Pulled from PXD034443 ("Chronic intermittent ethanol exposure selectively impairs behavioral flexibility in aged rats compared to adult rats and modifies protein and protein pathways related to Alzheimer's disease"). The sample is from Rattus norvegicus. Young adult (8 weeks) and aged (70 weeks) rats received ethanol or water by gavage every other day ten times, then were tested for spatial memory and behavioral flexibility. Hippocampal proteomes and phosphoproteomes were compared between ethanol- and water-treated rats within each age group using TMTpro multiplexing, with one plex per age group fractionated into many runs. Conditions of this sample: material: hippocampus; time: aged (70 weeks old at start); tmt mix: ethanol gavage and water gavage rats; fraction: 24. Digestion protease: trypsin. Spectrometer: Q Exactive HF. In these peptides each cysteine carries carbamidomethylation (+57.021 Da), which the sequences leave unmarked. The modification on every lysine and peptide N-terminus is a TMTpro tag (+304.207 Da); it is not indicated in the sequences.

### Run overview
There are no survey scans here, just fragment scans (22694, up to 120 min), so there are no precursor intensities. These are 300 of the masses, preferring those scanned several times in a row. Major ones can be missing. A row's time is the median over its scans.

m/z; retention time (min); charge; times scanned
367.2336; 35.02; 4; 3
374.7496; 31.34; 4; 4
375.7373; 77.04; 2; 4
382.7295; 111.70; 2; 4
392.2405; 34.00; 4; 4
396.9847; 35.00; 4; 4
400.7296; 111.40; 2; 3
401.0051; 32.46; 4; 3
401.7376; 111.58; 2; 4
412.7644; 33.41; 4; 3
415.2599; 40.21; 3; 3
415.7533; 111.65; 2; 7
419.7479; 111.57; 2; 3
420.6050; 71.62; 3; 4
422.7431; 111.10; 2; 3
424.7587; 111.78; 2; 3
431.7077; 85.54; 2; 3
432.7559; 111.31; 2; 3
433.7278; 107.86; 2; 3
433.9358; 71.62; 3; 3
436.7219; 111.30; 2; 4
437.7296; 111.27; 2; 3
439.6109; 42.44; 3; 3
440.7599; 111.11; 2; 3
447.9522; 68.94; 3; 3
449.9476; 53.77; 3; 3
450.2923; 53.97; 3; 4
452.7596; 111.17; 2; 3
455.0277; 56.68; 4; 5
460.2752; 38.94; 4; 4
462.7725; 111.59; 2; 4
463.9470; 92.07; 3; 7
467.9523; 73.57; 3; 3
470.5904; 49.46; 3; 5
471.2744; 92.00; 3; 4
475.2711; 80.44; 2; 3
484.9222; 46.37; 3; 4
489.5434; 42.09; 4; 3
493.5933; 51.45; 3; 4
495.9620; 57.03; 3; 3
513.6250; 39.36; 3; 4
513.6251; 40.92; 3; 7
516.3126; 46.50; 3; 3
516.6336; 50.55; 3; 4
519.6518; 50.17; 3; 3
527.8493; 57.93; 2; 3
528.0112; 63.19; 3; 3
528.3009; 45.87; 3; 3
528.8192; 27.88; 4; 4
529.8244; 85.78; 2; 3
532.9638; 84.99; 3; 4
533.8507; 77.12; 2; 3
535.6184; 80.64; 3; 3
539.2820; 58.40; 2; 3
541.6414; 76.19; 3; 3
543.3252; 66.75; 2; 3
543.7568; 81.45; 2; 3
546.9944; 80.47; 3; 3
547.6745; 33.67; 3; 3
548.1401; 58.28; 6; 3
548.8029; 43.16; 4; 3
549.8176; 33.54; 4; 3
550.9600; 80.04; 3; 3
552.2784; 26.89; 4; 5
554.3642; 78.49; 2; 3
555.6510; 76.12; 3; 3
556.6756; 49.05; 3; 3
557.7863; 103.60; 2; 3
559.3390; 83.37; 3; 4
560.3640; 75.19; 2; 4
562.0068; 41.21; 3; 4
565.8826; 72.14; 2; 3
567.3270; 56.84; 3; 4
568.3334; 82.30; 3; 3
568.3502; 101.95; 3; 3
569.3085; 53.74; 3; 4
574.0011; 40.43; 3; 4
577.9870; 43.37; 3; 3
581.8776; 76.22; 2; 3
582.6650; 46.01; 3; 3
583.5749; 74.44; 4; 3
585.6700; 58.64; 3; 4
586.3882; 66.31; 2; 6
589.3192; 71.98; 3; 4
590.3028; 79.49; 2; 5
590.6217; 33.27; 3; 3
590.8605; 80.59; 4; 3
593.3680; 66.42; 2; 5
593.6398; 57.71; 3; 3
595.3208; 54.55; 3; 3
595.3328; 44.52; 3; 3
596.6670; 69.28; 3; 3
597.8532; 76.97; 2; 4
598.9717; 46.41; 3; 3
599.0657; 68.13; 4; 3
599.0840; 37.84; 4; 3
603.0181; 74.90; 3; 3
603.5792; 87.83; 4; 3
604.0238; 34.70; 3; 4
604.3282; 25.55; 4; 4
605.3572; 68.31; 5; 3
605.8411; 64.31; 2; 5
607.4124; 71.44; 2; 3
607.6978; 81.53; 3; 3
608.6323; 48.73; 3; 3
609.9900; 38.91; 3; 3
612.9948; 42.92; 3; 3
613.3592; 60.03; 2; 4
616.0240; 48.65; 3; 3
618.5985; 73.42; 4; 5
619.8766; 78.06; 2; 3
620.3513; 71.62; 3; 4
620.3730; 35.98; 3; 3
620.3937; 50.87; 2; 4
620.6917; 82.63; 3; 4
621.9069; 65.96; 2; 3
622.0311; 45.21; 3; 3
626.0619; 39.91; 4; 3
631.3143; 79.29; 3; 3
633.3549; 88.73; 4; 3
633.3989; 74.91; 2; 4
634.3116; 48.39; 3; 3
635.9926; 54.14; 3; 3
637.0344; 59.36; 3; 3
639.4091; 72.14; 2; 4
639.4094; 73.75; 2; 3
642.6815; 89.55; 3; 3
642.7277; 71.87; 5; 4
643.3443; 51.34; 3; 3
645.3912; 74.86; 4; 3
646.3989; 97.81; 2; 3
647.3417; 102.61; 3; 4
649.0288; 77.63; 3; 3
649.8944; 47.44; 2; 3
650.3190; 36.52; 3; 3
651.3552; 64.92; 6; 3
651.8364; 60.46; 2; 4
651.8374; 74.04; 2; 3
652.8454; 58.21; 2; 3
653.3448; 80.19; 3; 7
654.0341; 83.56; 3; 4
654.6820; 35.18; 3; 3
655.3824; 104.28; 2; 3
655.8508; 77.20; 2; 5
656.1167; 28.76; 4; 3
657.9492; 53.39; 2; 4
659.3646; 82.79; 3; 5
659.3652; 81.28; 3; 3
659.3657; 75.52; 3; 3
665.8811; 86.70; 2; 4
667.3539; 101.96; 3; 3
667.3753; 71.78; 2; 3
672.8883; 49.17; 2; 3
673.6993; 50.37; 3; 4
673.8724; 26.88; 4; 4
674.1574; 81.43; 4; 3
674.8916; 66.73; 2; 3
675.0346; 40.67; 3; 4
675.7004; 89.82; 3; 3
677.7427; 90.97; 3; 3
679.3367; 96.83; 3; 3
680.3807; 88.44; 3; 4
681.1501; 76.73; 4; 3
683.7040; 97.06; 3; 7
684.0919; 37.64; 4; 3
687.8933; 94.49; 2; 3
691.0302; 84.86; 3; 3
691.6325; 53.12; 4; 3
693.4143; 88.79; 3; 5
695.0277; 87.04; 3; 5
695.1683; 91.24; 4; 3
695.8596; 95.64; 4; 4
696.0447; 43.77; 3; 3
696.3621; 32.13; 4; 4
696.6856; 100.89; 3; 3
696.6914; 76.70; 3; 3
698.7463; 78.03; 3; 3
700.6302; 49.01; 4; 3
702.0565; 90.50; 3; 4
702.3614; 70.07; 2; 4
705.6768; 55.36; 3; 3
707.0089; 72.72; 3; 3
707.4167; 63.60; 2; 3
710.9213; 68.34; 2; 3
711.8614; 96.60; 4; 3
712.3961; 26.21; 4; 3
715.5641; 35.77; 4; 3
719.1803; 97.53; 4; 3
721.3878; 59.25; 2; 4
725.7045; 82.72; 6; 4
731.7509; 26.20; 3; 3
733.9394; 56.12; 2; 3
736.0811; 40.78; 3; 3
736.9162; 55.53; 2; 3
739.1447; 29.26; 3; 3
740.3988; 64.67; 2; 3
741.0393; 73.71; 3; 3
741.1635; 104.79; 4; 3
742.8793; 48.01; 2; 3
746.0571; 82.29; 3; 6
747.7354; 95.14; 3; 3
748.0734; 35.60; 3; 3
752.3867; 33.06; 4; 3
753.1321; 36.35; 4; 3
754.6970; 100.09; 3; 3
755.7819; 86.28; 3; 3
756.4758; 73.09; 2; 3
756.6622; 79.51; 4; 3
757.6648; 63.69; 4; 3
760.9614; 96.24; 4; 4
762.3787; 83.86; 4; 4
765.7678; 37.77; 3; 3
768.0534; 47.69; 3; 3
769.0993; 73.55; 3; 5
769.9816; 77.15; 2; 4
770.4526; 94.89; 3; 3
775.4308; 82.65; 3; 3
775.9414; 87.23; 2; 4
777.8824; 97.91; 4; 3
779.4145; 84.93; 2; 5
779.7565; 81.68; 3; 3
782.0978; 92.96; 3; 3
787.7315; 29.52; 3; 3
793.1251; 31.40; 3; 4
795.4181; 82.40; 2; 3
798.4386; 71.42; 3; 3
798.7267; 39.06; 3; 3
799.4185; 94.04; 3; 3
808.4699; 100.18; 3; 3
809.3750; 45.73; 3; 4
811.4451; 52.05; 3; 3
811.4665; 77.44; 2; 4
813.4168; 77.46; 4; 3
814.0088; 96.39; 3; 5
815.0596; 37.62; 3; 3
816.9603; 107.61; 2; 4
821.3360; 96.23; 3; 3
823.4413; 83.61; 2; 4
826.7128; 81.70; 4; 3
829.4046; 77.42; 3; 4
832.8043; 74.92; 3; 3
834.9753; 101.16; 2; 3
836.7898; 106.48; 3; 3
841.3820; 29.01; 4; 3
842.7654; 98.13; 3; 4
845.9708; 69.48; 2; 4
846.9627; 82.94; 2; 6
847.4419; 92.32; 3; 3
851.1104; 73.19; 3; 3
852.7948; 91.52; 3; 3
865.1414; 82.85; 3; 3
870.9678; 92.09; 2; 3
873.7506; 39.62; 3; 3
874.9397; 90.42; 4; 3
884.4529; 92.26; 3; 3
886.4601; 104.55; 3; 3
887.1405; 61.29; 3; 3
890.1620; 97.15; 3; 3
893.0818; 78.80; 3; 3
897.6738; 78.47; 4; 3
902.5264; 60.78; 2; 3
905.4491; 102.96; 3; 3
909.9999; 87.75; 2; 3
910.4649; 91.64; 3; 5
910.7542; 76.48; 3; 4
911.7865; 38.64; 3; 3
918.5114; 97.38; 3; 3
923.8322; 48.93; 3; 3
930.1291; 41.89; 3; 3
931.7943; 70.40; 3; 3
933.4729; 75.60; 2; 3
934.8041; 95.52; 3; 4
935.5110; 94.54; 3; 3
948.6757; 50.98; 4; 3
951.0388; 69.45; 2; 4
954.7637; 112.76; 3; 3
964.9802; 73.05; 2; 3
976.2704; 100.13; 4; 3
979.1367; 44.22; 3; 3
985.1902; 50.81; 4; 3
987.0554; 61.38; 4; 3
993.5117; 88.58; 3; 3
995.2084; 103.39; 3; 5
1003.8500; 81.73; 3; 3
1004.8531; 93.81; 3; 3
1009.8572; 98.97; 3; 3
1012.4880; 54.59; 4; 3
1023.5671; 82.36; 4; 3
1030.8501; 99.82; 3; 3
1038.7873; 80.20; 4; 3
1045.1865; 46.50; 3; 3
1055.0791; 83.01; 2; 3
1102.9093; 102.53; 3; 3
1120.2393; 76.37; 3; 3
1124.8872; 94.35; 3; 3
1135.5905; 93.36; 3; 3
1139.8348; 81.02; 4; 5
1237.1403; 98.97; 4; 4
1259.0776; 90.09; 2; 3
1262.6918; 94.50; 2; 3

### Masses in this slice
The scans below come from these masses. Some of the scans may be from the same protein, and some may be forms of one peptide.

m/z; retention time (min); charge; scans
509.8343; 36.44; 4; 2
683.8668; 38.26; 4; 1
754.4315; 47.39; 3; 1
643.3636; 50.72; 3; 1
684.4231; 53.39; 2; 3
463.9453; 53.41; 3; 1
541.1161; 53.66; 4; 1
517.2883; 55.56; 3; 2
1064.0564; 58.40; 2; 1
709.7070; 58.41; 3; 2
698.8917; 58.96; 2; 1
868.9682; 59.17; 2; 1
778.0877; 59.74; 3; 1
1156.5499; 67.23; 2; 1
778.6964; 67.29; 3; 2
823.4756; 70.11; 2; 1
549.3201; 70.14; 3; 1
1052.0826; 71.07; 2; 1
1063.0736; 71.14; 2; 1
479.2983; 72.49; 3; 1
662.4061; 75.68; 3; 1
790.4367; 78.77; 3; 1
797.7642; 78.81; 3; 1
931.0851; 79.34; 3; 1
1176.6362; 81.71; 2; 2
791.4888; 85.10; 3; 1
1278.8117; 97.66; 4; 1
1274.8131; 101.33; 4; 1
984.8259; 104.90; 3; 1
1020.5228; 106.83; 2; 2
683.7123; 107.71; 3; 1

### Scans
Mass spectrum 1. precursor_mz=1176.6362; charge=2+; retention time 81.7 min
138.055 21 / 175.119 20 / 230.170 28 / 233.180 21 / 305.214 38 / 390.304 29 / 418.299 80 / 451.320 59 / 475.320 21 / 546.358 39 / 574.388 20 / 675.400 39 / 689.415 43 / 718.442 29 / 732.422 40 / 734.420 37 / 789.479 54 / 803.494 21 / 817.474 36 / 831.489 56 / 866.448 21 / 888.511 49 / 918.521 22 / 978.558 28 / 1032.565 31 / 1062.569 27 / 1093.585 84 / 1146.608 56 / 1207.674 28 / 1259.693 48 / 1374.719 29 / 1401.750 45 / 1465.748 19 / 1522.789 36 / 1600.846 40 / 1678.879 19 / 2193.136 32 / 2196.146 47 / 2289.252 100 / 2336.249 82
Labelled peaks: 451.320 = y1+ +K, 718.442 = y4+ +N(-nh3)GI, 789.479 = y5+ +A, 918.521 = y6+ +E, 1032.565 = y7+ +N, 1146.608 = y8+ +N, 1259.693 = y9+ +I, 1374.719 = y10+ +D, 418.299 = b1+ +I, 546.358 = b2+ +Q, 675.400 = b3+ +E, 732.422 = b4+ +G, 831.489 = b5+ +V, 978.558 = b6+ +F, 1093.585 = b7+ +D, 390.304 = a1+, 803.494 = a5+, 305.214 = cleaved tag
Sequence: IQEGVFDINNEAN(-nh3)GIK, probability 0.70

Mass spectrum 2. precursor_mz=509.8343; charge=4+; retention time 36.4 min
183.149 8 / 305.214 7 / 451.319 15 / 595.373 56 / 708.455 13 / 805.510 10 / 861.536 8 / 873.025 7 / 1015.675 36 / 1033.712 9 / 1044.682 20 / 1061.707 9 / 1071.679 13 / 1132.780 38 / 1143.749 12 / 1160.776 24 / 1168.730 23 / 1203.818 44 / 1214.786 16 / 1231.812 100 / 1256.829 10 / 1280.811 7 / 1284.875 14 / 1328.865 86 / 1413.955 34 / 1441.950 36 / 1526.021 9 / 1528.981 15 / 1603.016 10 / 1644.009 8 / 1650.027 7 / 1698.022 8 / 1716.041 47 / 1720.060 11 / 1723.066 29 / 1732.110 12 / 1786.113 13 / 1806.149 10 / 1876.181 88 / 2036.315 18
Labelled peaks: 451.319 = y1+ +K, 595.373 = y3+ +SG, 708.455 = y4+ +L, 805.510 = y5+ +P, 1061.707 = b4+, 1160.776 = b5+ +V, 1231.812 = b6+ +A, 1328.865 = b7+ +P, 1441.950 = b8+ +L, 1528.981 = b9+ +S, 1044.682 = b4-NH3+, 1143.749 = b5-NH3+, 1214.786 = b6-NH3+, 1033.712 = a4+, 1132.780 = a5+, 1203.818 = a6+, 1413.955 = a8+, 2036.315 = precursor+, 305.214 = cleaved tag
Sequence: KRPAVAPLSGK, probability 0.99

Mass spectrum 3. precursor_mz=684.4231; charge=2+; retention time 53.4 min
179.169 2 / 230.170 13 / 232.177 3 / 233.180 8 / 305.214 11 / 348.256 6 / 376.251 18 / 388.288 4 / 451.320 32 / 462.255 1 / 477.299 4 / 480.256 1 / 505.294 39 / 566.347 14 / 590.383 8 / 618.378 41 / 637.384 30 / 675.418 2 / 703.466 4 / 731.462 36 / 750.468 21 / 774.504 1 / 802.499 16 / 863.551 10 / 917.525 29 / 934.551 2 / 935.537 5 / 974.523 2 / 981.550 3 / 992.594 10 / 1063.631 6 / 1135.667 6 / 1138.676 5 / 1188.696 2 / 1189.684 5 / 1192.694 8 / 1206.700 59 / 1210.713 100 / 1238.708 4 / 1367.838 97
Labelled peaks: 451.320 = y1+ +K, 566.347 = y2+ +D, 637.384 = y3+ +A, 750.468 = y4+ +I, 863.551 = y5+ +I, 992.594 = y6+ +E, 376.251 = b1+ +A, 505.294 = b2+ +E, 618.378 = b3+ +I, 731.462 = b4+ +I, 802.499 = b5+ +A, 917.525 = b6+ +D, 348.256 = a1+, 477.299 = a2+, 590.383 = a3+, 703.466 = a4+, 774.504 = a5+, 675.418 = precursor-H2O++, 1367.838 = precursor+, 305.214 = cleaved tag
Sequence: AEIIADK, probability 0.99

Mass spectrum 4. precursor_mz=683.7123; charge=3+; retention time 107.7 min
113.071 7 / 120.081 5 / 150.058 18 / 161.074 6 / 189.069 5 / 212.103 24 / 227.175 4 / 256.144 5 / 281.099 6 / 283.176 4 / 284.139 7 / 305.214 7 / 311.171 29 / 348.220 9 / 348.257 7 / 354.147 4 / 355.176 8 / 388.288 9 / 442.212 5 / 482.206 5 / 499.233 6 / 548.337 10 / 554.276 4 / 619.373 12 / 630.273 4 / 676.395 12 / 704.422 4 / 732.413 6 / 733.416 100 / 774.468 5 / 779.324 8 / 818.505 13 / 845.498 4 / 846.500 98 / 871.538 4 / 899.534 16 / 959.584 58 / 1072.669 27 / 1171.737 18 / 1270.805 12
Labelled peaks: 150.058 = y1+ +M, 281.099 = y2+ +M, 779.324 = y7+, 548.337 = b3+ +SGV, 619.373 = b4+ +A, 676.395 = b5+ +G, 733.416 = b6+ +G, 846.500 = b7+ +I, 959.584 = b8+ +L, 1072.669 = b9+ +L, 1171.737 = b10+ +V, 1270.805 = b11+ +V, 818.505 = a7+, 161.074 = internal-MG-CO, 189.069 = internal-MG, 212.103 = internal-PN, 227.175 = internal-IL, 311.171 = internal-VPN, 442.212 = internal-PNVM, 499.233 = internal-PNVMG, 630.273 = internal-PNVMGM, 305.214 = cleaved tag
Sequence: SGVAGGILLVVPNVMGMM, probability 0.99

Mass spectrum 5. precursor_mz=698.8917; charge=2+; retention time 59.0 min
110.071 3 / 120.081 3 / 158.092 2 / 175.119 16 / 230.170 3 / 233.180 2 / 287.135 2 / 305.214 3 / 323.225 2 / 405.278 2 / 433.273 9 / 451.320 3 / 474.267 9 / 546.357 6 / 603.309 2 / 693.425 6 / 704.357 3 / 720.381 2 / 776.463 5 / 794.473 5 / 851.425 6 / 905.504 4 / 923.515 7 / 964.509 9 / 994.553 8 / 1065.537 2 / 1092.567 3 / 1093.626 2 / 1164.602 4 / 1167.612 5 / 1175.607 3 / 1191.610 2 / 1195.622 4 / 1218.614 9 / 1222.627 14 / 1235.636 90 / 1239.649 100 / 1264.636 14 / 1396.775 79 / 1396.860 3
Labelled peaks: 175.119 = y1+ +R, 474.267 = y4+ +AVE, 603.309 = y5+ +E, 704.357 = y6+ +T, 851.425 = y7+ +F, 964.509 = y8+ +L, 433.273 = b1+ +Q, 546.357 = b2+ +L, 693.425 = b3+ +F, 794.473 = b4+ +T, 923.515 = b5+ +E, 994.553 = b6+ +A, 1093.626 = b7+ +V, 158.092 = y1-NH3+, 287.135 = y2-NH3+, 776.463 = b4-H2O+, 905.504 = b5-H2O+, 405.278 = a1+, 1396.775 = precursor+, 120.081 = imm. F, 305.214 = cleaved tag
Sequence: QLFTEAVER, probability 0.99

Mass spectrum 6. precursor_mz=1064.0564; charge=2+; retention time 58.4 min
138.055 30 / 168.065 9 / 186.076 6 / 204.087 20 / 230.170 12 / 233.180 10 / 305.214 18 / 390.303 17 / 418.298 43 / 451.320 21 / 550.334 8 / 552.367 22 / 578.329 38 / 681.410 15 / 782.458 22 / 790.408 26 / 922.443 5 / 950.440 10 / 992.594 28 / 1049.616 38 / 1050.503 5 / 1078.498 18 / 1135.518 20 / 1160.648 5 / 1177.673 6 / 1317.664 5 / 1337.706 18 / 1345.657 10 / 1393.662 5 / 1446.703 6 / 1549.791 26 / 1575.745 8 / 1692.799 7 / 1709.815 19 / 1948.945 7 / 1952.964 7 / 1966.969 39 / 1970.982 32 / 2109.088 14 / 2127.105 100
Labelled peaks: 451.320 = y1+ +K, 552.367 = y2+ +T, 681.410 = y3+ +E, 782.458 = y4+ +T, 992.594 = y6+ +PL, 1049.616 = y7+ +G, 1177.673 = y8+ +Q, 1337.706 = y9+ +C, 1549.791 = y11+ +PD, 1709.815 = y12+ +C, 418.298 = b1+ +I, 578.329 = b2+ +C, 790.408 = b4+ +PD, 950.440 = b5+ +C, 1078.498 = b6+ +Q, 1135.518 = b7+ +G, 1345.657 = b9+ +PL, 1446.703 = b10+ +T, 1575.745 = b11+ +E, 1160.648 = y8-NH3+, 1692.799 = y12-NH3+, 390.303 = a1+, 550.334 = a2+, 922.443 = a5+, 1050.503 = a6+, 1317.664 = a9+, 2127.105 = precursor+, 305.214 = cleaved tag
Sequence: ICPDCQGPLTETK, probability 0.99

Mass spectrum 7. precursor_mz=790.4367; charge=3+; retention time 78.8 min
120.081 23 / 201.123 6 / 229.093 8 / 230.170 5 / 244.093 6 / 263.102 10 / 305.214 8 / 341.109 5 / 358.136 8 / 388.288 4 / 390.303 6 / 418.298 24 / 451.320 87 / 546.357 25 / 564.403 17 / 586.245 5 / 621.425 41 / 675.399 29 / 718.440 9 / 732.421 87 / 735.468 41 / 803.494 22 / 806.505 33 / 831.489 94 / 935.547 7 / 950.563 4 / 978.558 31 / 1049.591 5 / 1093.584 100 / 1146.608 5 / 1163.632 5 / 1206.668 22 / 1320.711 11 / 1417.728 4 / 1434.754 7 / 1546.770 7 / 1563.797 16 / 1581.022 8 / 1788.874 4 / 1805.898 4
Labelled peaks: 451.320 = y1+ +K, 564.403 = y2+ +I, 621.425 = y3+ +G, 735.468 = y4+ +N, 806.505 = y5+ +A, 935.547 = y6+ +E, 1049.591 = y7+ +N, 1163.632 = y8+ +N, 418.298 = b1+ +I, 546.357 = b2+ +Q, 675.399 = b3+ +E, 732.421 = b4+ +G, 831.489 = b5+ +V, 978.558 = b6+ +F, 1093.584 = b7+ +D, 1206.668 = b8+ +I, 1320.711 = b9+ +N, 1434.754 = b10+ +N, 1563.797 = b11+ +E, 1805.898 = b14+ +ANG, 718.440 = y4-NH3+, 1146.608 = y8-NH3+, 1417.728 = b10-NH3+, 1546.770 = b11-NH3+, 1788.874 = b14-NH3+, 390.303 = a1+, 803.494 = a5+, 950.563 = a6+, 229.093 = internal-NN, 244.093 = internal-NE, 263.102 = internal-FD, 358.136 = internal-NNE, 120.081 = imm. F, 305.214 = cleaved tag
Sequence: IQEGVFDINNEANGIK, probability 0.99

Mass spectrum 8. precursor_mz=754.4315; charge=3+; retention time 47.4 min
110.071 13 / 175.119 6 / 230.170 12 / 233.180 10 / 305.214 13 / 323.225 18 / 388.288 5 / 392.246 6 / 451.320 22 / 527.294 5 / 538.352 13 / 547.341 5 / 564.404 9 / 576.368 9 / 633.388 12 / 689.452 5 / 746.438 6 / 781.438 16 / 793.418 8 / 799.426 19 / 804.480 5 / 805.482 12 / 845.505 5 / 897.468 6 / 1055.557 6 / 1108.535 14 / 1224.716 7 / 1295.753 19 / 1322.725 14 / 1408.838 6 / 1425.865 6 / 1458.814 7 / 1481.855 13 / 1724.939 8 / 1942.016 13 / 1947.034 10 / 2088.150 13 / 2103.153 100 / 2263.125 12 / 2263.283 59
Labelled peaks: 451.320 = y1+ +K, 538.352 = y2+ +S, 781.438 = y4+ +QD, 392.246 = b1+ +S, 576.368 = b3+ +AL, 689.452 = b4+ +I, 804.480 = b5+ +D, 897.468 = b11-NH3++, 305.214 = cleaved tag
Sequence: SALIDEKDQDSK, probability 0.90

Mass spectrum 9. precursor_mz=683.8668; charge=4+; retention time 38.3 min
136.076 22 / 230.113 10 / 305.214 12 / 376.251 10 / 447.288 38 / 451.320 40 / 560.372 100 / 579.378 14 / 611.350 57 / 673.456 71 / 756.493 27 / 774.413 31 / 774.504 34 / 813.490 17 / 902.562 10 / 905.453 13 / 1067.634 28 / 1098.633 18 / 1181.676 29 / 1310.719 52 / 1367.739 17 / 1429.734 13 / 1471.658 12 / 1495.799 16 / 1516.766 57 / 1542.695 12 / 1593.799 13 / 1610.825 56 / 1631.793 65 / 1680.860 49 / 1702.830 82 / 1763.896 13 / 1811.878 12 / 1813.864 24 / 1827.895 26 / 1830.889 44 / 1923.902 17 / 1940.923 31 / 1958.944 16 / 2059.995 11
Labelled peaks: 451.320 = y1+ +K, 579.378 = y2+ +Q, 813.490 = y4+ +PH, 1098.633 = y6+ +RE, 1429.734 = y9+ +SED, 1516.766 = y10+ +S, 1631.793 = y11+ +D, 1702.830 = y12+ +A, 1830.889 = y13+ +Q, 1958.944 = y14+ +Q, 2059.995 = y15+ +T, 376.251 = b1+ +A, 447.288 = b2+ +A, 560.372 = b3+ +L, 673.456 = b4+ +L, 774.504 = b5+ +T, 902.562 = b6+ +Q, 1813.864 = y13-NH3+, 1940.923 = y14-H2O+, 756.493 = b5-H2O+, 230.113 = internal-TQ, 305.214 = cleaved tag
Sequence: AALLTQQADSSEDREPHQK, probability 0.99
Further peaks fit a co-eluting peptide: SENKNEGQDAM(ox)MYCK (4+, m/z 684.09): 611.350 = y2+, 774.413 = y3+, 905.453 = y4+, 1067.634 = b4+, 1181.676 = b5+, 1310.719 = b6+, 1367.739 = b7+, 1495.799 = b8+, 1610.825 = b9+

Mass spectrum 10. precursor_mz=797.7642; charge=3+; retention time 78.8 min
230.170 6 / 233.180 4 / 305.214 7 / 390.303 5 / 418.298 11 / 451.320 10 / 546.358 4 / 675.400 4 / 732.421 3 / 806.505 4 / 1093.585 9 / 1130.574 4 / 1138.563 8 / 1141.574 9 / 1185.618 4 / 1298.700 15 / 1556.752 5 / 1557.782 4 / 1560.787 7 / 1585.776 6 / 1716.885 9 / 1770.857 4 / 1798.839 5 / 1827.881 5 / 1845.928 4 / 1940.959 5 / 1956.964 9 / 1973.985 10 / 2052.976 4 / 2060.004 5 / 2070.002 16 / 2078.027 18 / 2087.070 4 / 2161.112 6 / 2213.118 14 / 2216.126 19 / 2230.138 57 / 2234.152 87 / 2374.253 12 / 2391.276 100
Compared with scan 7, this peptide measures about 21.98 Da heavier. The peaks in common include scan 7's b1+, b2+, b3+, b4+, b7+, y1+ and y5+. Shifted by that mass: scan 7's b11+ to 1585.776, b14+ to 1827.881, y8+ to 1185.618.
Labelled peaks: 451.320 = y1+ +K, 806.505 = y5+, 1185.618 = y8+ +NNE(na), 1298.700 = y9+ +I, 1560.787 = y11+ +FD, 1716.885 = y13+ +GV, 1845.928 = y14+ +E, 1973.985 = y15+ +Q, 418.298 = b1+ +I, 546.358 = b2+ +Q, 675.400 = b3+ +E, 732.421 = b4+ +G, 1093.585 = b7+ +VFD, 1585.776 = b11+, 1770.857 = b13+ +AN, 1827.881 = b14+ +G, 1940.959 = b15+ +I, 1956.964 = y15-NH3+, 390.303 = a1+, 1557.782 = a11+, 2391.276 = precursor+, 305.214 = cleaved tag
Sequence: IQEGVFDINNEANGIK with a sodium ion in place of a proton (+21.982 Da) (unlocalised), probability 0.90

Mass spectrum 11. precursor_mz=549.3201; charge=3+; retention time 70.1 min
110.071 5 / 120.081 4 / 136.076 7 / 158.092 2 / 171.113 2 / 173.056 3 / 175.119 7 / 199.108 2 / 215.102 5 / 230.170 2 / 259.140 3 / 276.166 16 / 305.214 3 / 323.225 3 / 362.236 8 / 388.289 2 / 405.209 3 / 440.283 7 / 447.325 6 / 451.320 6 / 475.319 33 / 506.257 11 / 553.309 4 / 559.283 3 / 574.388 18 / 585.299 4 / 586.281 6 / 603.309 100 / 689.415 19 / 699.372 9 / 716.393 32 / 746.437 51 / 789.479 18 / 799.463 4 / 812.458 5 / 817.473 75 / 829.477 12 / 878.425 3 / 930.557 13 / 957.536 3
Labelled peaks: 175.119 = y1+ +R, 276.166 = y2+ +T, 405.209 = y3+ +E, 506.257 = y4+ +T, 603.309 = y5+ +P, 716.393 = y6+ +L, 829.477 = y7+ +I, 957.536 = y9+ +GA, 362.236 = b1+ +G, 475.319 = b2+ +I, 574.388 = b3+ +V, 689.415 = b4+ +D, 746.437 = b5+ +G, 817.473 = b6+ +A, 930.557 = b7+ +I, 158.092 = y1-NH3+, 259.140 = y2-NH3+, 585.299 = y5-H2O+, 586.281 = y5-NH3+, 699.372 = y6-NH3+, 812.458 = y7-NH3+, 799.463 = b6-H2O+, 447.325 = a2+, 789.479 = a6+, 171.113 = internal-PT-CO, 173.056 = internal-DG, 199.108 = internal-PT, 215.102 = internal-VD, 305.214 = cleaved tag
Sequence: GIVDGAILPTETR, probability 0.99

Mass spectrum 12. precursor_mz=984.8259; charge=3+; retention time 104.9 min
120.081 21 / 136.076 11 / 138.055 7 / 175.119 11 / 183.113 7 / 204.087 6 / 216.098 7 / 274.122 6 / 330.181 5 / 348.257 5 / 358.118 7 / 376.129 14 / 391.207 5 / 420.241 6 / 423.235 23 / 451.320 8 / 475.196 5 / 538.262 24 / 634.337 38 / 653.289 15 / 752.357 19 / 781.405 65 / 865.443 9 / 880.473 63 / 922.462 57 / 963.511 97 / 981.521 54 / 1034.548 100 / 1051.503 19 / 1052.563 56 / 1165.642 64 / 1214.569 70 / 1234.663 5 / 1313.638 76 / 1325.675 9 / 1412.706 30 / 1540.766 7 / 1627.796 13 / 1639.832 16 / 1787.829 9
Labelled peaks: 175.119 = y1+ +R, 423.235 = y3+ +TF, 538.262 = y4+ +D, 653.289 = y5+ +D, 752.357 = y6+ +V, 865.443 = y7+ +L, 922.462 = y8+ +G, 1051.503 = y9+ +E, 1214.569 = y10+ +Y, 1313.638 = y11+ +V, 1627.796 = y14+ +SQV, 1787.829 = y15+ +C, 420.241 = b1+ +D, 634.337 = b3+ +VD, 781.405 = b4+ +F, 880.473 = b5+ +V, 981.521 = b6+ +T, 1052.563 = b7+ +A, 1165.642 = b8+ +L, 1325.675 = b9+ +C, 1412.706 = b10+ +S, 1540.766 = b11+ +Q, 1639.832 = b12+ +V, 963.511 = b6-H2O+, 1034.548 = b7-H2O+, 216.098 = internal-SQ, 274.122 = internal-LC, 358.118 = internal-CSQ-H2O, 376.129 = internal-CSQ, 475.196 = internal-CSQV, 120.081 = imm. F, 136.076 = imm. Y
Sequence: DVDFVTALCSQVVYEGLVDDTFR, probability 0.99

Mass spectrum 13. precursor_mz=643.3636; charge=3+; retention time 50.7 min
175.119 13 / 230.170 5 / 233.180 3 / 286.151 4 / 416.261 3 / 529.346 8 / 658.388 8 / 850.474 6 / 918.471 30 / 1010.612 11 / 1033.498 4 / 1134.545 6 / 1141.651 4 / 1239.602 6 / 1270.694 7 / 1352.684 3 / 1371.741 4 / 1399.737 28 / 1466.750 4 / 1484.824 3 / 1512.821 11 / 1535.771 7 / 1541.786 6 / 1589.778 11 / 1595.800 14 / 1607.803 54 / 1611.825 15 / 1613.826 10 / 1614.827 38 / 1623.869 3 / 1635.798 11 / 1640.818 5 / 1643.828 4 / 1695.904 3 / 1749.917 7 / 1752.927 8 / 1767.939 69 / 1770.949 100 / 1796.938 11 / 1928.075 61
Labelled peaks: 175.119 = y1+ +R, 416.261 = y3+ +IQ, 529.346 = y4+ +I, 658.388 = y5+ +E, 918.471 = y7+ +ME, 1033.498 = y8+ +D, 1134.545 = y9+ +T, 1010.612 = b4+, 1141.651 = b5+ +M, 1270.694 = b6+ +E, 1399.737 = b7+ +E, 1512.821 = b8+ +I, 286.151 = y2-NH3+, 1371.741 = a7+, 1484.824 = a8+, 1928.075 = precursor+
Sequence: GKTDMEEIIQR, probability 0.99

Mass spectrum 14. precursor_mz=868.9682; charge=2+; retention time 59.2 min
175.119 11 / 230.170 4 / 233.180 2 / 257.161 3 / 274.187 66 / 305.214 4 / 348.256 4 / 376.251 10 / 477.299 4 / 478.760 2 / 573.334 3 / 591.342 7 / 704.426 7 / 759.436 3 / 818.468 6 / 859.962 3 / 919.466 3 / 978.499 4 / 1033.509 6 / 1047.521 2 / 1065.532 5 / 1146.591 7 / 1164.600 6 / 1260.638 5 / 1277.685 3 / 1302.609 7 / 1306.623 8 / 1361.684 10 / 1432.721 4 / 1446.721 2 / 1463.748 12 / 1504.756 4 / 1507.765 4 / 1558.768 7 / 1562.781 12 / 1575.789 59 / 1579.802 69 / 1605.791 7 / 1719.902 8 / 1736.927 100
Labelled peaks: 175.119 = y1+ +R, 274.187 = y2+ +V, 573.334 = y5+ +IAD, 759.436 = y7+ +SV, 919.466 = y8+ +C, 1033.509 = y9+ +N, 1146.591 = y10+ +L, 1260.638 = y11+ +N, 1361.684 = y12+ +T, 376.251 = b1+ +A, 477.299 = b2+ +T, 591.342 = b3+ +N, 704.426 = b4+ +L, 818.468 = b5+ +N, 978.499 = b6+ +C, 1065.532 = b7+ +S, 1164.600 = b8+ +V, 1277.685 = b9+ +I, 1463.748 = b11+ +AD, 257.161 = y2-NH3+, 1047.521 = b7-H2O+, 1446.721 = b11-NH3+, 348.256 = a1+, 859.962 = precursor-H2O++, 1736.927 = precursor+, 305.214 = cleaved tag
Sequence: ATNLNCSVIADVR, probability 0.99

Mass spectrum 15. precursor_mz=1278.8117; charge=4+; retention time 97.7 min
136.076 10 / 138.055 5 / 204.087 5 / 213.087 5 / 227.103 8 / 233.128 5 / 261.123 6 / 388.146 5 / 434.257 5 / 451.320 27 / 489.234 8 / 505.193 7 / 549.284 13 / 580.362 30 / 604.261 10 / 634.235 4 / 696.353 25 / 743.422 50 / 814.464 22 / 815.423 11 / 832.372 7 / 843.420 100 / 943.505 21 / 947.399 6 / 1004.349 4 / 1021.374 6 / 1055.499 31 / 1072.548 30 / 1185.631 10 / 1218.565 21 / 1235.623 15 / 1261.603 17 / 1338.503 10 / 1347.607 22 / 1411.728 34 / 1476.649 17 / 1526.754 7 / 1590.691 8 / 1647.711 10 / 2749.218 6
Labelled peaks: 451.320 = y1+ +K, 580.362 = y2+ +E, 743.422 = y3+ +Y, 814.464 = y4+ +A, 943.505 = y5+ +E, 1072.548 = y6+ +E, 1185.631 = y7+ +I, 1411.728 = y9+ +PE, 1526.754 = y10+ +D, 2749.218 = y20+, 434.257 = b1+ +E, 549.284 = b2+ +D, 696.353 = b3+ +F, 843.420 = b4+ +F, 1055.499 = b6+ +PD, 1218.565 = b7+ +Y, 1347.607 = b8+ +E, 1476.649 = b9+ +E, 1590.691 = b10+ +N, 1647.711 = b11+ +G, 815.423 = a4+, 213.087 = internal-PD, 227.103 = internal-PE, 233.128 = internal-PY-CO, 261.123 = internal-PY, 388.146 = internal-NGTD, 489.234 = internal-DPYL, 505.193 = internal-PDYE, 604.261 = internal-PYLDD, 634.235 = internal-PDYEE, 136.076 = imm. Y
Sequence: EDFFPDYEENGTDLSGAGDPYLDDIDDEM(ox)DPEIEEAYEK, probability 0.99

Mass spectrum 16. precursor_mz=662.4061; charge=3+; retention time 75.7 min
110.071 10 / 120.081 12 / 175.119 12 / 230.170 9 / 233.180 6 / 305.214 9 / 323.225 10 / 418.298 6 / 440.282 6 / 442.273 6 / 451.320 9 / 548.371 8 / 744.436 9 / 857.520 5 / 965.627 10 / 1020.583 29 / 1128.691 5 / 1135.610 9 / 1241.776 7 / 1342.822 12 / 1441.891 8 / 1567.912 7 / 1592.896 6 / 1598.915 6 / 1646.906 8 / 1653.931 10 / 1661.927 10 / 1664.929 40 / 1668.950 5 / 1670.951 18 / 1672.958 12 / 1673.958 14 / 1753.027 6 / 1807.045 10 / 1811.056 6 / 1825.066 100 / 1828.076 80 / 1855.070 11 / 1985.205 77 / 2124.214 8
Labelled peaks: 175.119 = y1+ +R, 744.436 = y6+, 857.520 = y7+ +L, 1020.583 = y8+ +Y, 1135.610 = y9+ +D, 1567.912 = y10+ +K, 418.298 = b1+ +L, 965.627 = b3+ +KD, 1128.691 = b4+ +Y, 1241.776 = b5+ +L, 1342.822 = b6+ +T, 1441.891 = b7+ +V, 1985.205 = precursor+, 305.214 = cleaved tag
Sequence: LKDYLTVLQQR, probability 0.99

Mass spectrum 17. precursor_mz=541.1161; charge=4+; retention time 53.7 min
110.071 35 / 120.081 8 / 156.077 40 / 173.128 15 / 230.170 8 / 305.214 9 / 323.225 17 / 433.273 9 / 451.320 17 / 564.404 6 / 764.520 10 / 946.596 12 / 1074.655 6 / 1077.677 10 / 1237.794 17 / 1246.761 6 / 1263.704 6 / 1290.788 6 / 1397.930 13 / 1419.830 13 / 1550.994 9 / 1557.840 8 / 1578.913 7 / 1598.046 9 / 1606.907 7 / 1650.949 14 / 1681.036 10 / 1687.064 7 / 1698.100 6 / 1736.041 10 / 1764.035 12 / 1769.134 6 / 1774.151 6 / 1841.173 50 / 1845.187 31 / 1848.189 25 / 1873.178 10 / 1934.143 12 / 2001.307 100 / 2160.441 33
Labelled peaks: 451.320 = y1+ +K, 564.404 = y2+ +L, 764.520 = y4+ +SL, 1397.930 = b4+, 1598.046 = b6+ +SL, 305.214 = cleaved tag
Sequence: KKIDSLLK, probability 0.50 / KKLDSLIK, probability 0.35

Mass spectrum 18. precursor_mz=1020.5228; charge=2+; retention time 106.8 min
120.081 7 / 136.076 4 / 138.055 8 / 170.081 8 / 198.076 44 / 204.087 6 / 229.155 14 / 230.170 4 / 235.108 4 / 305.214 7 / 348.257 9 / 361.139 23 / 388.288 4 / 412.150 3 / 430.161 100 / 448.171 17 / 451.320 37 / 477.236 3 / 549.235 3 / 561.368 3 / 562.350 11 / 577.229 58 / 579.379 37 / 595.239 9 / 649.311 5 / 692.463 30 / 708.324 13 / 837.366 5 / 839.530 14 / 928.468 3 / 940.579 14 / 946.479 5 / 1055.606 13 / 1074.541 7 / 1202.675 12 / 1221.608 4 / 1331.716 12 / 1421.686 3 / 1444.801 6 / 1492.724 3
Labelled peaks: none
Sequence: unidentified

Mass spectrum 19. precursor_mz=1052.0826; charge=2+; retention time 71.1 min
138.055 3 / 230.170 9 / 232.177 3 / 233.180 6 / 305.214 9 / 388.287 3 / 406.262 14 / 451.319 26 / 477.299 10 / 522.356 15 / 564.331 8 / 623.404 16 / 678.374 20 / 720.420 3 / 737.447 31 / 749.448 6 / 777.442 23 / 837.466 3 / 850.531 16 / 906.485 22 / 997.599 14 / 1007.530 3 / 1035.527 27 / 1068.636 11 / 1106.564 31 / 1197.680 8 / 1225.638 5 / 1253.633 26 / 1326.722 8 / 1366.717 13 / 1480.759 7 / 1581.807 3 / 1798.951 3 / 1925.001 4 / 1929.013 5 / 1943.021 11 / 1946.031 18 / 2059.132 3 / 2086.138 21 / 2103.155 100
Labelled peaks: 451.319 = y1+ +K, 522.356 = y2+ +A, 623.404 = y3+ +T, 737.447 = y4+ +N, 850.531 = y5+ +I, 997.599 = y6+ +F, 1068.636 = y7+ +A, 1197.680 = y8+ +E, 1326.722 = y9+ +E, 406.262 = b1+ +T, 477.299 = b2+ +A, 564.331 = b3+ +S, 678.374 = b4+ +N, 777.442 = b5+ +V, 906.485 = b6+ +E, 1035.527 = b7+ +E, 1106.564 = b8+ +A, 1253.633 = b9+ +F, 1366.717 = b10+ +I, 1480.759 = b11+ +N, 1581.807 = b12+ +T, 720.420 = y4-NH3+, 749.448 = a5+, 1007.530 = a7+, 1225.638 = a9+, 2103.155 = precursor+, 305.214 = cleaved tag
Sequence: TASNVEEAFINTAK, probability 0.99

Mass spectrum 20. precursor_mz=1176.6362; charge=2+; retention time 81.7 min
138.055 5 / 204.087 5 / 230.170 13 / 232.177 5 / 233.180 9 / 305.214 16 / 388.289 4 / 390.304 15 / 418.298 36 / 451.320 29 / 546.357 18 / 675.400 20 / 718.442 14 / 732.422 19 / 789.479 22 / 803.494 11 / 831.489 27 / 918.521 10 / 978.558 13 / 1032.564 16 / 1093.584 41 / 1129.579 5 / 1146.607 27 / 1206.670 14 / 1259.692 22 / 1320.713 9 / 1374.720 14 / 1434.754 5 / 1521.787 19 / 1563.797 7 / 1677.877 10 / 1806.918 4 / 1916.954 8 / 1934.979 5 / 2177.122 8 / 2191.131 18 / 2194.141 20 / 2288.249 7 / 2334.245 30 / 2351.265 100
Against scan 7, the neutral mass is about 17.03 Da lighter. Recurring here: scan 7's b5+, b6+, b7+, b8+, b9+, b10+, b11+ and y1+. Moved by the same mass: that scan's y4+ to 718.442, y5+ to 789.479, y6+ to 918.521, y7+ to 1032.564, y8+ to 1146.607.
Labelled peaks: 451.320 = y1+ +K, 718.442 = y4+ +N(-nh3)GI, 789.479 = y5+ +A, 918.521 = y6+ +E, 1032.564 = y7+ +N, 1146.607 = y8+ +N, 1259.692 = y9+ +I, 1374.720 = y10+ +D, 1521.787 = y11+ +F, 1677.877 = y13+ +GV, 1806.918 = y14+ +E, 1934.979 = y15+ +Q, 418.298 = b1+ +I, 546.357 = b2+ +Q, 675.400 = b3+ +E, 732.422 = b4+ +G, 831.489 = b5+ +V, 978.558 = b6+ +F, 1093.584 = b7+ +D, 1206.670 = b8+ +I, 1320.713 = b9+ +N, 1434.754 = b10+ +N, 1563.797 = b11+ +E, 1129.579 = y8-NH3+, 1916.954 = y15-H2O+, 390.304 = a1+, 803.494 = a5+, 305.214 = cleaved tag
Sequence: IQEGVFDINNEAN(-nh3)GIK, probability 0.70

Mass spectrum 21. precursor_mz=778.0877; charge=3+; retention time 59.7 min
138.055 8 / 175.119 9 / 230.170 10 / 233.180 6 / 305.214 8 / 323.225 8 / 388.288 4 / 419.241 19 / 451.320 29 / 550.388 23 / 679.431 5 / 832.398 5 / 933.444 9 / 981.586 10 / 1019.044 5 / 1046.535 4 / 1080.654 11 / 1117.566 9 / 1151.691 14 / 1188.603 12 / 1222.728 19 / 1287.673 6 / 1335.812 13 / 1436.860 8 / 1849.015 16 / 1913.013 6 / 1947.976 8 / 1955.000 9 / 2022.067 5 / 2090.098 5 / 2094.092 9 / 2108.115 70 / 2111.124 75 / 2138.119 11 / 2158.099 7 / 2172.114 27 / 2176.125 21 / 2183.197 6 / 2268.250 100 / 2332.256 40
Labelled peaks: 175.119 = y1+ +R, 419.241 = y3+ +ML, 1913.013 = y14+, 981.586 = b3+ +DKE, 1080.654 = b4+ +V, 1151.691 = b5+ +A, 1222.728 = b6+ +A, 1335.812 = b7+ +L, 1436.860 = b8+ +T, 832.398 = y7-CH4SO+, 933.444 = y8-CH4SO+, 1046.535 = y9-CH4SO+, 1117.566 = y10-CH4SO+, 1188.603 = y11-CH4SO+, 1287.673 = y12-CH4SO+, 1849.015 = y14-CH4SO+, 2332.256 = precursor+, 305.214 = cleaved tag
Sequence: DKEVAALTSQM(ox)DMLR, probability 0.95

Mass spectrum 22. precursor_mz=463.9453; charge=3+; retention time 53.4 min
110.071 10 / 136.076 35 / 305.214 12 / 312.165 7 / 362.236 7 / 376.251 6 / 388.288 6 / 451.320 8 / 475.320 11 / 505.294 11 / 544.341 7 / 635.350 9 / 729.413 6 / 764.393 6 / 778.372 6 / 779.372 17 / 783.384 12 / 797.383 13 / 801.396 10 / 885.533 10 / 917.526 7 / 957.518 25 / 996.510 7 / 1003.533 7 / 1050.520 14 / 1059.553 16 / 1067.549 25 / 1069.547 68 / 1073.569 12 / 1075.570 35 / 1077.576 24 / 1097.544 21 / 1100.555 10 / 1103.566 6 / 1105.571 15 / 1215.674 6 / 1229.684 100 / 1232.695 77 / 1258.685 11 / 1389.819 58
Labelled peaks: none
Sequence: no reliable match

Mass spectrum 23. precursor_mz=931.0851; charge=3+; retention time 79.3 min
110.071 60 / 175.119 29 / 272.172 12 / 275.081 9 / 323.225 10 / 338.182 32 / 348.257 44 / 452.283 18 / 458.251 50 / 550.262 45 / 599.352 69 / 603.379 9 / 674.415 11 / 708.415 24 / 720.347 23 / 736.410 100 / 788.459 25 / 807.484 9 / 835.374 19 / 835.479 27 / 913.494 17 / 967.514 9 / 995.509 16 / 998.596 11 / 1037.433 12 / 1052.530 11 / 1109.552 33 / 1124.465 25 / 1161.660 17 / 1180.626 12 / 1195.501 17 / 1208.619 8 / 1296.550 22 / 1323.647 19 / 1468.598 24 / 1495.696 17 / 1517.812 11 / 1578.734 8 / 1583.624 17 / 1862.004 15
Labelled peaks: 175.119 = y1+ +R, 272.172 = y2+ +P, 458.251 = y3+ +W, 720.347 = y5+ +FD, 835.374 = y6+ +D, 1037.433 = y8+ +SD, 1124.465 = y9+ +S, 1195.501 = y10+ +A, 1296.550 = y11+ +T, 1468.598 = y13+ +GD, 1583.624 = y14+ +D, 452.283 = b1+ +F, 599.352 = b2+ +F, 736.410 = b3+ +H, 835.479 = b4+ +V, 995.509 = b5+ +C, 1052.530 = b6+ +G, 1109.552 = b7+ +G, 1208.619 = b8+ +V, 1323.647 = b9+ +D, 1495.696 = b11+ +GD, 1578.734 = b12-H2O+, 708.415 = a3+, 807.484 = a4+, 967.514 = a5+, 1180.626 = a8+, 275.081 = internal-CGG, 110.071 = imm. H
Sequence: FFHVCGGVDGDTASSDDFDWPR, probability 0.99

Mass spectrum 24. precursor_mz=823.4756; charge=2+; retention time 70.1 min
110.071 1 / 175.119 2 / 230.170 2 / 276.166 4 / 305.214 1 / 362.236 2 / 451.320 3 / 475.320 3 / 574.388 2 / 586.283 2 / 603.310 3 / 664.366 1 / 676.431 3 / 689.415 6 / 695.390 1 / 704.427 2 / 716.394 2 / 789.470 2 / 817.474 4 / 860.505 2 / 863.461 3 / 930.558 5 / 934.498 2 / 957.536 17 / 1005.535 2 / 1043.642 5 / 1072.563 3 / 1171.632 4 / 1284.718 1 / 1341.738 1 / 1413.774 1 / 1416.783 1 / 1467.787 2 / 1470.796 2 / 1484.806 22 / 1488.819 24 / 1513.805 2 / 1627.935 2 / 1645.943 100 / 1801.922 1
Same neutral mass as scan 11, at another charge and at about the same time. Recurring here: that scan's b4+, b6+, b7+, y1+, y2+, y5+, y6+ and y9+.
Labelled peaks: 175.119 = y1+ +R, 276.166 = y2+ +T, 603.310 = y5+ +PTE, 716.394 = y6+ +L, 957.536 = y9+ +GAI, 1072.563 = y10+ +D, 1171.632 = y11+ +V, 1284.718 = y12+ +I, 362.236 = b1+ +G, 475.320 = b2+ +I, 574.388 = b3+ +V, 689.415 = b4+ +D, 817.474 = b6+ +GA, 930.558 = b7+ +I, 1043.642 = b8+ +L, 586.283 = y5-NH3+, 1645.943 = precursor+, 305.214 = cleaved tag
Sequence: GIVDGAILPTETR, probability 0.99

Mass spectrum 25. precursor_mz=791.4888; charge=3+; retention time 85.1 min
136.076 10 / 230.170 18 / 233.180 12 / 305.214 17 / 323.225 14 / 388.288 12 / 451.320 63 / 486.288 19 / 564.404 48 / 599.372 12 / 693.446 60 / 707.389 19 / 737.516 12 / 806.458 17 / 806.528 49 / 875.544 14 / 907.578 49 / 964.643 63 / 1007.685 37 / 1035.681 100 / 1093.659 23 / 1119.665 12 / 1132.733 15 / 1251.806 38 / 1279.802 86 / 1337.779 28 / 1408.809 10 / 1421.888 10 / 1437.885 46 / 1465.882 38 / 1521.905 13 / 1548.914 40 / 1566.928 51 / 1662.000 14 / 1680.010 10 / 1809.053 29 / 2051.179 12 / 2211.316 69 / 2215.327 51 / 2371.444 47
Labelled peaks: 451.320 = y1+ +K, 564.404 = y2+ +L, 693.446 = y3+ +E, 806.528 = y4+ +I, 907.578 = y5+ +T, 1093.659 = y6+ +W, 1337.779 = y8+ +PF, 1408.809 = y9+ +A, 737.516 = b1+ +K, 964.643 = b3+ +LN, 1035.681 = b4+ +A, 1132.733 = b5+ +P, 1279.802 = b6+ +F, 1465.882 = b7+ +W, 1566.928 = b8+ +T, 1680.010 = b9+ +I, 1809.053 = b10+ +E, 1548.914 = b8-H2O+, 1662.000 = b9-H2O+, 1007.685 = a4+, 1251.806 = a6+, 1437.885 = a7+, 305.214 = cleaved tag
Sequence: KLNAPFWTIELK, probability 0.99

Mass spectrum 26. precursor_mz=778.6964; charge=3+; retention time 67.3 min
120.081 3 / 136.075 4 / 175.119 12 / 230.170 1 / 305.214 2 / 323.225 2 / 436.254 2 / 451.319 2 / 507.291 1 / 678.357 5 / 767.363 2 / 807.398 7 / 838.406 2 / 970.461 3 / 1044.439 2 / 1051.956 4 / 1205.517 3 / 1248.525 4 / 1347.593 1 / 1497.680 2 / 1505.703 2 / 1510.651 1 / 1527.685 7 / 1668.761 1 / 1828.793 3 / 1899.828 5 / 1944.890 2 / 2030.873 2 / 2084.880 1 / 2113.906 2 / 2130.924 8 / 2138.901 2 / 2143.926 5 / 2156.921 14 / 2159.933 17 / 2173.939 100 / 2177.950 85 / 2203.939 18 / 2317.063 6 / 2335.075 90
Labelled peaks: none
Sequence: no peptide assigned

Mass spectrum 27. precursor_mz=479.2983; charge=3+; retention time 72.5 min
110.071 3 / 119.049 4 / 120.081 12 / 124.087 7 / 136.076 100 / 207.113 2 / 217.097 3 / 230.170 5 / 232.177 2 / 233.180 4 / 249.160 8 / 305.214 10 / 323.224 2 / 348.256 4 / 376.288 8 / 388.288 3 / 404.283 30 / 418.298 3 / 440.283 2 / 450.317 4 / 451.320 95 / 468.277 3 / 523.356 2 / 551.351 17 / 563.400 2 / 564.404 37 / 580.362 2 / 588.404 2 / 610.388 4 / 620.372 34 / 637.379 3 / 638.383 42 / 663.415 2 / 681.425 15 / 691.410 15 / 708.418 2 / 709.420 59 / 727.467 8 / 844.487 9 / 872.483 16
Labelled peaks: 451.320 = y1+ +K, 564.404 = y2+ +I, 727.467 = y3+ +Y, 404.283 = b1+ +V, 551.351 = b2+ +F, 638.383 = b3+ +S, 709.420 = b4+ +A, 872.483 = b5+ +Y, 620.372 = b3-H2O+, 691.410 = b4-H2O+, 376.288 = a1+, 523.356 = a2+, 610.388 = a3+, 681.425 = a4+, 844.487 = a5+, 120.081 = imm. F, 136.076 = imm. Y, 305.214 = cleaved tag
Sequence: VFSAYIK, probability 0.99

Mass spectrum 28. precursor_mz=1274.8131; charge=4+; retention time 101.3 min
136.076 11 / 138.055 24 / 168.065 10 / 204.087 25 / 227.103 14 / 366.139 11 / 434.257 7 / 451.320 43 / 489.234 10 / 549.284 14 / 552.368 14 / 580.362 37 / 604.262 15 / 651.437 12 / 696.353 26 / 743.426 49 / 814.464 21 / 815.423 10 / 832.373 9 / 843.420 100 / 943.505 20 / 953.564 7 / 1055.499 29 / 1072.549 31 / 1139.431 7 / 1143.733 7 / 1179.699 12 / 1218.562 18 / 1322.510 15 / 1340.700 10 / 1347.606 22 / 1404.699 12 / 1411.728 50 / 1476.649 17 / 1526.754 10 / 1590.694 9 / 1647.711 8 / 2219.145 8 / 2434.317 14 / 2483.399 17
Relative to scan 15, the neutral mass is about 15.99 Da lighter. Shared peaks include that scan's y1+, y2+, y3+, y4+, y5+, y6+, y9+ and y10+.
Labelled peaks: 451.320 = y1+ +K, 580.362 = y2+ +E, 743.426 = y3+ +Y, 814.464 = y4+ +A, 943.505 = y5+ +E, 1072.549 = y6+ +E, 1411.728 = y9+ +PEI, 1526.754 = y10+ +D, 434.257 = b1+ +E, 549.284 = b2+ +D, 696.353 = b3+ +F, 843.420 = b4+ +F, 1055.499 = b6+ +PD, 1218.562 = b7+ +Y, 1347.606 = b8+ +E, 1476.649 = b9+ +E, 1590.694 = b10+ +N, 1647.711 = b11+ +G, 815.423 = a4+, 227.103 = internal-PE, 489.234 = internal-DPYL, 604.262 = internal-PYLDD, 136.076 = imm. Y
Sequence: EDFFPDYEENGTDLSGAGDPYLDDIDDEMDPEIEEAYEK, probability 0.90

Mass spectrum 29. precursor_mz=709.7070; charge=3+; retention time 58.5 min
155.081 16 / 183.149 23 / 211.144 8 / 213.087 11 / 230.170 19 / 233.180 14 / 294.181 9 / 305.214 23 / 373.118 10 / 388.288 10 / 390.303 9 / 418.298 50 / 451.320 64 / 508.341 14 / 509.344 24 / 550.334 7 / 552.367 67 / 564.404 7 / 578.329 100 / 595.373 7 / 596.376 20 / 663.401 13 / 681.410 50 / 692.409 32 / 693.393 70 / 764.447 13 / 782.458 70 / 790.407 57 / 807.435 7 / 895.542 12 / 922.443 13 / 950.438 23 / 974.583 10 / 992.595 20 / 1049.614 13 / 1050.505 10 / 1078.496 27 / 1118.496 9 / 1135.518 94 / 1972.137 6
Same neutral mass as scan 6, at another charge and at about the same time. Recurring here: that scan's b6+, b7+, y1+, y2+, y3+, y4+, y6+ and y7+.
Labelled peaks: 451.320 = y1+ +K, 552.367 = y2+ +T, 681.410 = y3+ +E, 782.458 = y4+ +T, 895.542 = y5+ +L, 992.595 = y6+ +P, 1049.614 = y7+ +G, 418.298 = b1+ +I, 578.329 = b2+ +C, 790.407 = b4+ +PD, 950.438 = b5+ +C, 1078.496 = b6+ +Q, 1135.518 = b7+ +G, 663.401 = y3-H2O+, 764.447 = y4-H2O+, 974.583 = y6-H2O+, 1118.496 = b7-NH3+, 390.303 = a1+, 550.334 = a2+, 922.443 = a5+, 1050.505 = a6+, 155.081 = internal-GP, 183.149 = internal-PL-CO, 211.144 = internal-PL, 213.087 = internal-PD, 373.118 = internal-CPD, 305.214 = cleaved tag
Sequence: ICPDCQGPLTETK, probability 0.99

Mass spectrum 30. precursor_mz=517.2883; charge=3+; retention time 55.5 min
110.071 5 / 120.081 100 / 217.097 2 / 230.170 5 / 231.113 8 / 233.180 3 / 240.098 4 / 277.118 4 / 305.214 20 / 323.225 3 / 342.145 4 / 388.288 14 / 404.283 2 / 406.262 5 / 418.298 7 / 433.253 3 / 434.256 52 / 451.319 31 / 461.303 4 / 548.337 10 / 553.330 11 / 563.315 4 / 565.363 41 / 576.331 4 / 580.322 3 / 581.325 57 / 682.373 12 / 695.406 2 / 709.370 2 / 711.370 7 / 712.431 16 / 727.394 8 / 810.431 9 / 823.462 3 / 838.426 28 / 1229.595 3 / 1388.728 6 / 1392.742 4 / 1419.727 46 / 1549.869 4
Labelled peaks: 451.319 = y1+ +K, 565.363 = y2+ +N, 712.431 = y3+ +F, 434.256 = b1+ +E, 581.325 = b2+ +F, 838.426 = b4+ +EQ, 548.337 = y2-NH3+, 695.406 = y3-NH3+, 823.462 = y4-NH3+, 563.315 = b2-H2O+, 406.262 = a1+, 553.330 = a2+, 682.373 = a3+, 810.431 = a4+, 277.118 = internal-FE, 120.081 = imm. F, 305.214 = cleaved tag
Sequence: EFEQFNK, probability 0.99

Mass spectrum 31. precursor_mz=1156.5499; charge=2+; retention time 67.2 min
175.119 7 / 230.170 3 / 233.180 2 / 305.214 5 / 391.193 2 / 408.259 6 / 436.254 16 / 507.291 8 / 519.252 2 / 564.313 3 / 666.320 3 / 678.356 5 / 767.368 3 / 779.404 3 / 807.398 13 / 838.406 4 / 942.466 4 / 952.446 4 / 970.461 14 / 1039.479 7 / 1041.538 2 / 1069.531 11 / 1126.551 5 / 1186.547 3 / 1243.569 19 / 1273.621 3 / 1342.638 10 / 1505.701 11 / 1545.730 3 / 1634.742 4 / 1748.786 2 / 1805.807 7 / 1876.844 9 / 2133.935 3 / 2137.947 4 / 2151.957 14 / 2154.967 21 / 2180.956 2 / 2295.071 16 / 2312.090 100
Labelled peaks: 175.119 = y1+ +R, 391.193 = y3+ +SE, 519.252 = y4+ +Q, 666.320 = y5+ +F, 767.368 = y6+ +T, 838.406 = y7+ +A, 952.446 = y8+ +N, 1039.479 = y9+ +S, 1186.547 = y10+ +F, 1243.569 = y11+ +G, 1342.638 = y12+ +V, 1505.701 = y13+ +Y, 1634.742 = y14+ +E, 1748.786 = y15+ +N, 1805.807 = y16+ +G, 1876.844 = y17+ +A, 436.254 = b1+ +M, 507.291 = b2+ +A, 564.313 = b3+ +G, 678.356 = b4+ +N, 807.398 = b5+ +E, 970.461 = b6+ +Y, 1069.531 = b7+ +V, 1126.551 = b8+ +G, 1273.621 = b9+ +F, 1545.730 = b12+ +SNA, 408.259 = a1+, 779.404 = a5+, 942.466 = a6+, 1041.538 = a7+, 2312.090 = precursor+, 305.214 = cleaved tag
Sequence: MAGNEYVGFSNATFQSER, probability 0.99

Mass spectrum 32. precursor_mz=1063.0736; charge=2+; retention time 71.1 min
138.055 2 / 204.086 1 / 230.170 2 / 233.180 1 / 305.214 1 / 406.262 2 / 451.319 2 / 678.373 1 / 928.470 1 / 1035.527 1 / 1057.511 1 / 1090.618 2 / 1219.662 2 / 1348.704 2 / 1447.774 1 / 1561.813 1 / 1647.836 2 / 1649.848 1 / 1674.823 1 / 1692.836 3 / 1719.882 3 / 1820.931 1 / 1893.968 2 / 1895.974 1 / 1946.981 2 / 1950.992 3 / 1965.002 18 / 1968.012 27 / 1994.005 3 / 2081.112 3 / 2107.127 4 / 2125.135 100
Labelled peaks: 451.319 = y1+ +K, 1219.662 = y8+, 1348.704 = y9+ +E, 1447.774 = y10+ +V, 1561.813 = y11+ +N, 1719.882 = y13+ +AS, 406.262 = b1+ +T, 678.373 = b4+ +ASN, 1057.511 = b7+ +VEE(na), 1674.823 = b13+, 2125.135 = precursor+, 305.214 = cleaved tag
Sequence: TASNVEEAFINTAK, carrying a sodium ion in place of a proton (+21.982 Da) at an undetermined site, probability 0.40

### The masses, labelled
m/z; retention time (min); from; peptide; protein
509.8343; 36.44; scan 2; KRPAVAPLSGK; Mical3
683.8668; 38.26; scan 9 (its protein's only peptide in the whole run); AALLTQQADSSEDREPHQK; Elac2 (rests on one peptide)
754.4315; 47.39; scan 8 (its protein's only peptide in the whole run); SALIDEKDQDSK; Glrx5 (rests on one peptide)
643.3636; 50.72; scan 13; GKTDMEEIIQR; Paip1
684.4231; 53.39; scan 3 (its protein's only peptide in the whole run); AEIIADK; Hnrnpa0 (rests on one peptide)
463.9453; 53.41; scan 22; unknown; -
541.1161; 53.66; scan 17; KKIDSLLK (I or L uncertain); Clip2
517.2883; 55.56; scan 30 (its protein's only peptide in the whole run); EFEQFNK; Vps50 (rests on one peptide)
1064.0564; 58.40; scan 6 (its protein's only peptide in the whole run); ICPDCQGPLTETK; Pars2 (rests on one peptide)
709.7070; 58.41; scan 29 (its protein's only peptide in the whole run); ICPDCQGPLTETK; Pars2 (rests on one peptide)
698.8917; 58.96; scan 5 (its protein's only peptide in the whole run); QLFTEAVER; Tango2 (rests on one peptide)
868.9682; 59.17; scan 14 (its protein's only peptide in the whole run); ATNLNCSVIADVR; Mrpl53 (rests on one peptide)
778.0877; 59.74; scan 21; DKEVAALTSQM(ox)DMLR; Clip2
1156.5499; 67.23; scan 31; MAGNEYVGFSNATFQSER; Gls
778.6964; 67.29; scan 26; unknown; -
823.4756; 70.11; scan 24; GIVDGAILPTETR; Atg2b
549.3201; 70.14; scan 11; GIVDGAILPTETR; Atg2b
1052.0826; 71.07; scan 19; TASNVEEAFINTAK; Rab2a
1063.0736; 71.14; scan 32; TASNVEEAFINTAK, carrying a sodium ion in place of a proton (+21.982 Da) at an undetermined site (only a guess); Rab2a, if the peptide is right
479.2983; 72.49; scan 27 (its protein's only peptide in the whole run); VFSAYIK; Arpc1a (rests on one peptide)
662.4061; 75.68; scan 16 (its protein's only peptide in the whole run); LKDYLTVLQQR; Usp25 (rests on one peptide)
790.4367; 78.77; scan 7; IQEGVFDINNEANGIK; Rab2a
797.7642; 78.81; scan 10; IQEGVFDINNEANGIK + a sodium ion in place of a proton (+21.982 Da) (site open); Rab2a
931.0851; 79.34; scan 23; FFHVCGGVDGDTASSDDFDWPR; Atg2b
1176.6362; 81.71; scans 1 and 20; IQEGVFDINNEAN(-nh3)GIK (uncertain); Rab2a, if the peptide is right
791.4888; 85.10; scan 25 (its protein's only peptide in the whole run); KLNAPFWTIELK; Megf9 (rests on one peptide)
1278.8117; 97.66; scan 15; EDFFPDYEENGTDLSGAGDPYLDDIDDEM(ox)DPEIEEAYEK; Paip1
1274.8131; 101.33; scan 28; EDFFPDYEENGTDLSGAGDPYLDDIDDEMDPEIEEAYEK; Paip1
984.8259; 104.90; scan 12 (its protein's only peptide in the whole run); DVDFVTALCSQVVYEGLVDDTFR; Vps33b (rests on one peptide)
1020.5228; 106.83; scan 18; unknown; -
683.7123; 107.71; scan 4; SGVAGGILLVVPNVMGMM; Gls

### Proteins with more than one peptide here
- Scans 4 and 31: 2 peptides of Glutaminase kidney isoform, mitochondrial (Gls, P13264). These scans cover residues 370-387 and 487-504 of its 674 residues.
- Scans 7, 10 and 19: 2 peptides of Ras-related protein Rab-2A (Rab2a, P05712). These scans cover residues 152-165 and 171-186 of its 212 residues. Scans 1, 20 and 32 may belong here too.
- Scans 11, 23 and 24: 2 peptides of Autophagy related 2B (Atg2b, F1MAF8). These scans cover residues 825-846 and 1120-1132 of its 2076 residues.
- Scans 13, 15 and 28: 2 peptides of Polyadenylate-binding protein-interacting protein 1 (Paip1, A0A0G2JVP5). These scans cover residues 385-395 and 477-515 of its 526 residues.
- Scans 17 and 21: 2 peptides of CAP-Gly domain-containing linker protein 2 (Clip2, O55156). These scans cover residues 836-850 and 865-872 of its 1046 residues.